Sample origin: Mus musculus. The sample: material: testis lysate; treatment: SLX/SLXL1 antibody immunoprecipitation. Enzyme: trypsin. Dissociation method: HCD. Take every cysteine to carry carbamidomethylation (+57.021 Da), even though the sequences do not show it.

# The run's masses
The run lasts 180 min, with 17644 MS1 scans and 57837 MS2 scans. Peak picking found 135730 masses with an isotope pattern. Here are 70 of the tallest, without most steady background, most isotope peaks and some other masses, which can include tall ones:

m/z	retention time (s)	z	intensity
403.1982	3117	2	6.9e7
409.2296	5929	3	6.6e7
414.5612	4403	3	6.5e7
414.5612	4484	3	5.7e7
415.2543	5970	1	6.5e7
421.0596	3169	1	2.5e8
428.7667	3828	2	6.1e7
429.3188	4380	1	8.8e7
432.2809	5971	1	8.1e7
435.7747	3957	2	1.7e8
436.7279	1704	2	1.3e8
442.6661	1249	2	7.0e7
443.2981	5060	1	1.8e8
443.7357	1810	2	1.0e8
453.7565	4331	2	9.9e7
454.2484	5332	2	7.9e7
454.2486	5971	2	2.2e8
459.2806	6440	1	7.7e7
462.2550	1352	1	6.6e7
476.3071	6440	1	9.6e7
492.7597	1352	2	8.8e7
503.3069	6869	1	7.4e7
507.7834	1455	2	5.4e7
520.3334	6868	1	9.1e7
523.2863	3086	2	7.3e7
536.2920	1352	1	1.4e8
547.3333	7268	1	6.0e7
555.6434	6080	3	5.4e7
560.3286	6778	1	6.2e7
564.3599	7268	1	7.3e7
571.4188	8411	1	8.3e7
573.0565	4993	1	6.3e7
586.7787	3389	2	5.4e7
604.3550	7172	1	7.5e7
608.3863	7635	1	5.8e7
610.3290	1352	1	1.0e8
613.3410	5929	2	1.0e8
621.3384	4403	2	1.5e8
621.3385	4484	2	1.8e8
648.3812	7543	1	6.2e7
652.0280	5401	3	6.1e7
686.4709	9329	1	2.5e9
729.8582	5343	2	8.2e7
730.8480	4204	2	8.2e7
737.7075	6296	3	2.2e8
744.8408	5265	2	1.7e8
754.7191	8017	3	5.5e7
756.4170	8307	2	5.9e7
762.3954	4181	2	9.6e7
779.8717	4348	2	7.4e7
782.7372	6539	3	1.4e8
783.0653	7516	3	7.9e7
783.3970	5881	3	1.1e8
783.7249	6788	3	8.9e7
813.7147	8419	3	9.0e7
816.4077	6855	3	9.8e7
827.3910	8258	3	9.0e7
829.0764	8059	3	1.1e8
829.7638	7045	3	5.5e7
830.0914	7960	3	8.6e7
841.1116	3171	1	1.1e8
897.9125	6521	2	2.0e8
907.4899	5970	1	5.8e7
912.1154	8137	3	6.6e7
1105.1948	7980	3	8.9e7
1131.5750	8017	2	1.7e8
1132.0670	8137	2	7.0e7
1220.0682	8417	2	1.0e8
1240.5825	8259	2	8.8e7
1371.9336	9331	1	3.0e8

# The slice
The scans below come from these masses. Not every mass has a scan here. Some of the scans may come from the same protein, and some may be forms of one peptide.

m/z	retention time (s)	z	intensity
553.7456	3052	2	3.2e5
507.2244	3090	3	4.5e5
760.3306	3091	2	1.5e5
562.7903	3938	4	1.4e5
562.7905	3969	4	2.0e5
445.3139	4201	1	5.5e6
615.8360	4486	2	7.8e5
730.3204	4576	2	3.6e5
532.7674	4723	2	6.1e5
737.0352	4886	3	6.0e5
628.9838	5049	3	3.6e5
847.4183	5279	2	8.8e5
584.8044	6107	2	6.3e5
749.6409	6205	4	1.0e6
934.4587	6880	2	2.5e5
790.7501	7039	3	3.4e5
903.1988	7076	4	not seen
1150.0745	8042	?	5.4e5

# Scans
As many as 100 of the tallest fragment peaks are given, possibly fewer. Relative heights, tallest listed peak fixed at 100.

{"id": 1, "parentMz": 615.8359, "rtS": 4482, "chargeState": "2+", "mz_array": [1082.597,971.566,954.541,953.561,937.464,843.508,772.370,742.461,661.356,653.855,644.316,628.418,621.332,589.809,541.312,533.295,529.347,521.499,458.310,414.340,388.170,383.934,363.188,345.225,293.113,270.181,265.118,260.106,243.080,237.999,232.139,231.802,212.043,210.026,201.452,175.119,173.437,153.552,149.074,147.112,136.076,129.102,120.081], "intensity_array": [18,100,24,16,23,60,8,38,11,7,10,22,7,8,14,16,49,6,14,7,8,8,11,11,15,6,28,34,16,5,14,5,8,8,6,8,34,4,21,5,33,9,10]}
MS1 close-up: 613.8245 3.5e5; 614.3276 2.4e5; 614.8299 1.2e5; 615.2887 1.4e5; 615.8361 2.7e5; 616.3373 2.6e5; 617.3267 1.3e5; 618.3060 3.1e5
Peptide call: MQQTNVALLGR
Certainty: confident
Source protein: Stabilizer of axonemal microtubules 4 (Saxo4, Q148A4)
Labelled peaks:
175.119	y1
232.139	y2
243.080	b2-NH3
260.106	b2
345.225	y3
388.170	b3
458.310	y4
529.347	y5
541.312	y10-H2O++
628.418	y6
742.461	y7
843.508	y8
953.561	y9-H2O
954.541	y9-NH3
971.566	y9
1082.597	y10-NH3

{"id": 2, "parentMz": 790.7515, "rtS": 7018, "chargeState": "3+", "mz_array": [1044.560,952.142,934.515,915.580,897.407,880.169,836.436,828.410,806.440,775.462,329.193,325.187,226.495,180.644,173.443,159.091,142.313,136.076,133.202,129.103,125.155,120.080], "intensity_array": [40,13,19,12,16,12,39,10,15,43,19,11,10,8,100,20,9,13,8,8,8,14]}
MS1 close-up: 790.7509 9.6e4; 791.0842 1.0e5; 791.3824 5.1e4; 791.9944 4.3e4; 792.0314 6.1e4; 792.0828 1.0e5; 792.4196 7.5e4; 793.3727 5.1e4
Peptide call: NPIVFQPPSQAFPGDPVLHPGR
Certainty: tentative
Source protein: Stabilizer of axonemal microtubules 4 (Saxo4, Q148A4), if the peptide is right
Labelled peaks:
120.080	imm(F)
325.187	b3
329.193	y3
775.462	y7
836.436	y16++
1044.560	y10

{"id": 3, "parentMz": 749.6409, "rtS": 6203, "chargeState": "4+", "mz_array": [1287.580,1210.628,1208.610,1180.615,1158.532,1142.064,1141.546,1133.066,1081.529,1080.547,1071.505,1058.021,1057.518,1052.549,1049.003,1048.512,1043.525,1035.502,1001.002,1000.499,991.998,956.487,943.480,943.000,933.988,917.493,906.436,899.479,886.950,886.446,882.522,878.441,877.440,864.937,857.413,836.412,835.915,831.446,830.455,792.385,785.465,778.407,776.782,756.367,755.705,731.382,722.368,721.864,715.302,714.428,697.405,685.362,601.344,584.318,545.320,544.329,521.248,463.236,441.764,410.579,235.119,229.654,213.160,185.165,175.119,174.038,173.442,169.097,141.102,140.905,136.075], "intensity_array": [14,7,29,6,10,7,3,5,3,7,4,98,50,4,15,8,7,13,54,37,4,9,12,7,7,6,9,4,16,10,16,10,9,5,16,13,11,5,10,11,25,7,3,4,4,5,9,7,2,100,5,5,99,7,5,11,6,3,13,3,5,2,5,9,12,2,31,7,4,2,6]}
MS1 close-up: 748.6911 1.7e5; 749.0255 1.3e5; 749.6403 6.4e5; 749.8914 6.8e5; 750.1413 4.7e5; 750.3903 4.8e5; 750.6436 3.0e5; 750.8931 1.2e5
Peptide call: SNYRPLVSYQPHLDTLDNPAIGQQIR
Certainty: confident
Source protein: Stabilizer of axonemal microtubules 4 (Saxo4, Q148A4)
Labelled peaks:
136.075	imm(Y)
141.102	internal-PA-CO
169.097	internal-PA
175.119	y1
185.165	internal-LV-CO
213.160	internal-LV
235.119	internal-PH
441.764	y8++
521.248	b4
544.329	y4
584.318	y5-NH3
601.344	y5
697.405	y6-NH3
714.428	y6
721.864	b12++
722.368	b12++ isotope
731.382	b6
778.407	b13++
785.465	y7
830.455	b7
835.915	b14++
836.412	b14++ isotope
877.440	b15-H2O++
882.522	y8
886.446	b15++
886.950	b15++ isotope
899.479	b8-H2O
917.493	b8
933.988	b16-H2O++
991.998	b17-NH3++
1000.499	b17++
1001.002	b17++ isotope
1048.512	b18-H2O++
1049.003	b18-NH3++
1052.549	a9
1057.518	b18++
1058.021	b18++ isotope
1080.547	b9
1180.615	y21-H2O++
1208.610	b10

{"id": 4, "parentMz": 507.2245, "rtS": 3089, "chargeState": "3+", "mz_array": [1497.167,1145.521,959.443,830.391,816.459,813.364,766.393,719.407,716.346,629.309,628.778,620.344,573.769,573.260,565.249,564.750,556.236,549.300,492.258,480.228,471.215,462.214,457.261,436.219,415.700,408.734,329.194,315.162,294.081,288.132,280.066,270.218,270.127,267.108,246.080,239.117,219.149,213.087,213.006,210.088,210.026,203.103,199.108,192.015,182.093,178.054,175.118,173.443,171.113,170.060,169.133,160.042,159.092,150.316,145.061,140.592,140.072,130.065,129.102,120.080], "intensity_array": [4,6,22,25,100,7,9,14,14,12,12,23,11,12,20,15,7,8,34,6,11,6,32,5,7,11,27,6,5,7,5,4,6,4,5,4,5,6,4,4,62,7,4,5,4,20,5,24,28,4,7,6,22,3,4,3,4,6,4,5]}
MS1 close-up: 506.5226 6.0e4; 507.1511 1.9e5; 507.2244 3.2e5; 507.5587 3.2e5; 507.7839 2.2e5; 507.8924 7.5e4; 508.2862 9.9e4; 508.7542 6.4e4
Peptide call: GSTEWENSHYGPR
Certainty: confident
Source protein: Stabilizer of axonemal microtubules 4 (Saxo4, Q148A4)
Labelled peaks:
145.061	b2
159.092	imm(W)
175.118	y1
315.162	y5++
329.194	y3
415.700	y7++
471.215	y8-H2O++
492.258	y4
564.750	y9-NH3++
565.249	y9-NH3++ isotope
573.260	y9++
628.778	y10-H2O++
629.309	y5
716.346	y6
813.364	y7-NH3
830.391	y7
959.443	y8
1145.521	y9

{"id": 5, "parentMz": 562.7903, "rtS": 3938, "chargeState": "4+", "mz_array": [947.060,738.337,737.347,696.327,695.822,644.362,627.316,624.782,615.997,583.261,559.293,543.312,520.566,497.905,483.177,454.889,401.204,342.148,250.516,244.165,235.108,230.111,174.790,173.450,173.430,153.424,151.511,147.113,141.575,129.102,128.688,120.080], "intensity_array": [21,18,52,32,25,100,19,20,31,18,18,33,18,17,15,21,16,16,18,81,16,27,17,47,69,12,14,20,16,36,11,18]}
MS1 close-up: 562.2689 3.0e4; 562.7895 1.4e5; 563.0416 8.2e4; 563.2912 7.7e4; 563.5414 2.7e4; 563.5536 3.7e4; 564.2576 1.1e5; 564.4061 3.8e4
Peptide call: KVHFDTQDHGPQTITGLEPK
Certainty: fairly confident
Source protein: Stabilizer of axonemal microtubules 4 (Saxo4, Q148A4)
Labelled peaks:
120.080	imm(F)
129.102	y1-H2O
147.113	y1
230.111	internal-TQ
244.165	y2
401.204	internal-TGLE
497.905	b13+++
543.312	y5
627.316	b5
644.362	y6
695.822	b12++
696.327	b12++ isotope
737.347	b13-H2O++

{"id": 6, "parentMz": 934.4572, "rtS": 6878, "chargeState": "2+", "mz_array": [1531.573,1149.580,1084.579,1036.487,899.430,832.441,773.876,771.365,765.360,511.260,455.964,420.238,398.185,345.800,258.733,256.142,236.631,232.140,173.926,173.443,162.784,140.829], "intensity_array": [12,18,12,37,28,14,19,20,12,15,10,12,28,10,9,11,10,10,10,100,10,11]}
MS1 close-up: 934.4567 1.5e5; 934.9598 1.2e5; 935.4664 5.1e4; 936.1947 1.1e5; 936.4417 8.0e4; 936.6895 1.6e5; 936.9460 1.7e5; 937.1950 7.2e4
Peptide call: [Gln->pyro-Glu]-QPLPWNLHQTTSSYGR
Certainty: fairly confident
Source protein: Stabilizer of axonemal microtubules 4 (Saxo4, Q148A4)
Labelled peaks:
232.140	y2
398.185	internal-PWN
765.360	y13-NH3++
771.365	y7
773.876	y13++
832.441	b7
899.430	y8
1036.487	y9
1149.580	y10

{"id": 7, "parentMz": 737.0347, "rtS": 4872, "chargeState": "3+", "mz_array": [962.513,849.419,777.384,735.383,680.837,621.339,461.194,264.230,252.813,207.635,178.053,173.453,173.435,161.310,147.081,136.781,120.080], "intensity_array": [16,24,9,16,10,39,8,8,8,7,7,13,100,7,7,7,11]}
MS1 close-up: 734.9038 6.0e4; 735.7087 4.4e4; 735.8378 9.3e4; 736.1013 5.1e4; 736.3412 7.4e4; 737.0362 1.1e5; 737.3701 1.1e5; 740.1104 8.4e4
Peptide call: ESVGNKEPTGFTLNNPSYVR
Certainty: tentative
Source protein: Stabilizer of axonemal microtubules 4 (Saxo4, Q148A4), if the peptide is right
Labelled peaks:
120.080	imm(F)
621.339	y5
680.837	b13++
735.383	y6
849.419	y7
962.513	y8

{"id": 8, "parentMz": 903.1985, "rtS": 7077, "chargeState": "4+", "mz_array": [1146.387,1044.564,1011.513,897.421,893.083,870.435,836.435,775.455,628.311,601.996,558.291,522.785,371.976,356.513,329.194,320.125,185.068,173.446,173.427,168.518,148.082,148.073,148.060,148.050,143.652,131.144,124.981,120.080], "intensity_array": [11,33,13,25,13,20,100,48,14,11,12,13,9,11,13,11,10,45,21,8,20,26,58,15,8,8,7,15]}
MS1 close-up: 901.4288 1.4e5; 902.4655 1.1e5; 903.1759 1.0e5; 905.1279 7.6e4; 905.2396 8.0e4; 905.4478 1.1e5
Peptide call: EETGFTEESTKNPIVFQPPSQAFPGDPVLHPGR at M+1
Certainty: tentative
Source protein: Stabilizer of axonemal microtubules 4 (Saxo4, Q148A4), if the peptide is right
Labelled peaks:
120.080	imm(F)
329.194	y3
522.785	y10++
628.311	internal-PPSQAF
775.455	y7
836.435	y16++
1044.564	y10

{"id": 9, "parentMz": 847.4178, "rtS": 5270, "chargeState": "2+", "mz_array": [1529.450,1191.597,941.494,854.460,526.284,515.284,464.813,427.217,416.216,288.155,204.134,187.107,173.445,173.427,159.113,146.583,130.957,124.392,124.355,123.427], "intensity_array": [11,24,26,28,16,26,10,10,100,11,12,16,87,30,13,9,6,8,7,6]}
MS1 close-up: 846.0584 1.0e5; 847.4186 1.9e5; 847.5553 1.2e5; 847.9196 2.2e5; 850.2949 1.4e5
Peptide call: SVTSQSYSPLEVPDGK
Certainty: confident
Source protein: Stabilizer of axonemal microtubules 4 (Saxo4, Q148A4)
Labelled peaks:
159.113	a2
187.107	b2
204.134	y2
288.155	b3
416.216	y4
427.217	internal-SPLE
515.284	y5
854.460	y8
941.494	y9
1191.597	y11

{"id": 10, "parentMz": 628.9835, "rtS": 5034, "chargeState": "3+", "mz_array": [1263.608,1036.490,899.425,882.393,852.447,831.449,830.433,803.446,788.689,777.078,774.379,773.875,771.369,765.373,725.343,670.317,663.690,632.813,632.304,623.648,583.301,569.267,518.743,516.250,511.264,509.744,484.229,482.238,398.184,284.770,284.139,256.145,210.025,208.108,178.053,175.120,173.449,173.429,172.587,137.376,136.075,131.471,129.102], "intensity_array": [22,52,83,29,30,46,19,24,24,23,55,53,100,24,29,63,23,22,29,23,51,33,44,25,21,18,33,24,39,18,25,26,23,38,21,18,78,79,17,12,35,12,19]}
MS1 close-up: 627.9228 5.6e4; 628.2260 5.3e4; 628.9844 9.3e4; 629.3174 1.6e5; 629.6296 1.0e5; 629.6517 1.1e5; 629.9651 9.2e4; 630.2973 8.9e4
Compared with scan 6, the neutral mass is about 17.03 Da heavier. Shared peaks include that scan's y7, y8, y9 and y13++.
Peptide call: QPLPWNLHQTTSSYGR
Certainty: confident
Source protein: Stabilizer of axonemal microtubules 4 (Saxo4, Q148A4)
Labelled peaks:
136.075	imm(Y)
175.120	y1
208.108	b2-H2O
256.145	internal-PW-CO
284.139	internal-PW
398.184	internal-PWN
482.238	y4
509.744	y9-H2O++
511.264	internal-LPWN
516.250	y13+++
518.743	y9++
569.267	y5
632.304	y11++
670.317	y6
725.343	y12++
765.373	y13-NH3++
771.369	y7
773.875	y13++
774.379	y13++ isotope
831.449	b7-H2O
882.393	y8-NH3
899.425	y8
1036.490	y9
1263.608	y11

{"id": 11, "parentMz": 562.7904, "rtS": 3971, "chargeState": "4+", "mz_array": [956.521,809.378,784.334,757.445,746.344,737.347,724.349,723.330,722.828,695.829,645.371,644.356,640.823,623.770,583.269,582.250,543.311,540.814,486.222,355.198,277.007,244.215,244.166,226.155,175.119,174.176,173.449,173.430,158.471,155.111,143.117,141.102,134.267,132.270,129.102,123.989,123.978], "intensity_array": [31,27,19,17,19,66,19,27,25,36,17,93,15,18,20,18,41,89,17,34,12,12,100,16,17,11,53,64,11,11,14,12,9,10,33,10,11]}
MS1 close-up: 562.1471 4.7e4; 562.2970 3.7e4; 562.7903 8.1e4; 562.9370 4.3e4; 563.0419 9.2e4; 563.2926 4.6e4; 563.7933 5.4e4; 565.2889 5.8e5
The same precursor as scan 5. The peaks in common include that scan's b12++, y2, y5 and y6.
Peptide call: KVHFDTQDHGPQTITGLEPK
Certainty: fairly confident
Source protein: Stabilizer of axonemal microtubules 4 (Saxo4, Q148A4)
Labelled peaks:
129.102	y1-H2O
226.155	y2-H2O
244.166	y2
355.198	y3-H2O
543.311	y5
583.269	b10++
644.356	y6
695.829	b12++
737.347	b13-H2O++
746.344	b13++
757.445	y7

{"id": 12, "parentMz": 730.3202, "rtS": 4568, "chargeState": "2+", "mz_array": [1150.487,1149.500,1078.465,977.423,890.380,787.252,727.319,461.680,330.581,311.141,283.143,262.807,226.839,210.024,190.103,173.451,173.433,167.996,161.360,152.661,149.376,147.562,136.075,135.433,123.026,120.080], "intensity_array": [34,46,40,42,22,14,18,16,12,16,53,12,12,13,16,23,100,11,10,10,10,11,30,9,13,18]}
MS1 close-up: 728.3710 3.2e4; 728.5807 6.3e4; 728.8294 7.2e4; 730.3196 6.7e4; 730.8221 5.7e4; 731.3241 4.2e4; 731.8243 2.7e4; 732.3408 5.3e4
Peptide call: FYATSYCTAYGR
Certainty: fairly confident
Source protein: Stabilizer of axonemal microtubules 4 (Saxo4, Q148A4)
Labelled peaks:
120.080	imm(F)
136.075	imm(Y)
283.143	a2
311.141	b2
727.319	y6
890.380	y7
977.423	y8
1078.465	y9
1149.500	y10

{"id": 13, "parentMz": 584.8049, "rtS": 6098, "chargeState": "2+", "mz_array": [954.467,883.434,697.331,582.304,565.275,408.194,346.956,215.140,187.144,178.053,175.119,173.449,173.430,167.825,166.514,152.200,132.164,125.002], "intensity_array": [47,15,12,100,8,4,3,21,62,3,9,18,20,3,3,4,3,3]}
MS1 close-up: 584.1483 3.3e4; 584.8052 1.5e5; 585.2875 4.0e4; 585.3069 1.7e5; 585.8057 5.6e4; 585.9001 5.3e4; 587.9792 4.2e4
Peptide call: TLASVDPFYR
Certainty: confident
Source protein: Stabilizer of axonemal microtubules 4 (Saxo4, Q148A4)
Labelled peaks:
175.119	y1
187.144	a2
215.140	b2
408.194	internal-PFY
565.275	y4-NH3
582.304	y4
697.331	y5
883.434	y7
954.467	y8

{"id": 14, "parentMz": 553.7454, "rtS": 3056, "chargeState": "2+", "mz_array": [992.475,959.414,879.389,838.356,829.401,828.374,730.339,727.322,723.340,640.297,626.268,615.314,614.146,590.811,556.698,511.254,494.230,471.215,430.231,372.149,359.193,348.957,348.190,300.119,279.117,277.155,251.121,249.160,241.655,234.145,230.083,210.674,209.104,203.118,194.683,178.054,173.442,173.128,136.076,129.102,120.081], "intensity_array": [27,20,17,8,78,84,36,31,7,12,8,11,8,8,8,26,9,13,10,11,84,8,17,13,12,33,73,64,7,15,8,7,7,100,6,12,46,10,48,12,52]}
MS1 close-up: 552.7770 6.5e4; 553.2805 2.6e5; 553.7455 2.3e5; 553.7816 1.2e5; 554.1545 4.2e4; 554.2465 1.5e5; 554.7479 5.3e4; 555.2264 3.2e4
Peptide call: FMTSEYNSK
Certainty: confident
Source protein: Stabilizer of axonemal microtubules 4 (Saxo4, Q148A4)
Labelled peaks:
120.081	imm(F)
129.102	y1-H2O
136.076	imm(Y)
234.145	y2
251.121	a2
279.117	b2
348.190	y3
494.230	y4-NH3
511.254	y4
640.297	y5
727.322	y6
828.374	y7
959.414	y8
Likely interfering peptide: IYVDNAAPDK, 2+, precursor 553.28. Ions: b2 277.155, y3 359.193, y4 430.231, y6 615.314, y7 730.339, y9 992.475

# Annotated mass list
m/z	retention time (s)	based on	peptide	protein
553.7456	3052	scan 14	FMTSEYNSK	Saxo4
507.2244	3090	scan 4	GSTEWENSHYGPR	Saxo4
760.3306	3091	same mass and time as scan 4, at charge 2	GSTEWENSHYGPR	Saxo4
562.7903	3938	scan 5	KVHFDTQDHGPQTITGLEPK	Saxo4
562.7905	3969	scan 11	KVHFDTQDHGPQTITGLEPK	Saxo4
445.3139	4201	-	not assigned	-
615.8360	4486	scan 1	MQQTNVALLGR	Saxo4
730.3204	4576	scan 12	FYATSYCTAYGR	Saxo4
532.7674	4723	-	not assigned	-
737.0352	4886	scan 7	ESVGNKEPTGFTLNNPSYVR (uncertain)	Saxo4, if the peptide is right
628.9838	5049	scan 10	QPLPWNLHQTTSSYGR	Saxo4
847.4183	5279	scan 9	SVTSQSYSPLEVPDGK	Saxo4
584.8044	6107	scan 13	TLASVDPFYR	Saxo4
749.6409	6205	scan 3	SNYRPLVSYQPHLDTLDNPAIGQQIR	Saxo4
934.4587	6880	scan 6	[Gln->pyro-Glu]-QPLPWNLHQTTSSYGR	Saxo4
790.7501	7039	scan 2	NPIVFQPPSQAFPGDPVLHPGR (uncertain)	Saxo4, if the peptide is right
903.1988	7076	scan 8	EETGFTEESTKNPIVFQPPSQAFPGDPVLHPGR at M+1 (uncertain)	Saxo4, if the peptide is right
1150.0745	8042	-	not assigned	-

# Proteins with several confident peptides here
- Scans 1, 3, 4, 5, 6, 9, 10, 11, 12, 13 and 14: 9 peptides of Stabilizer of axonemal microtubules 4 (Saxo4, Q148A4). These scans cover residues 27-38, 55-80, 85-116, 130-149, 161-182, 300-310 and 406-415 of its 427 residues. Scans 2, 7 and 8 may belong here too.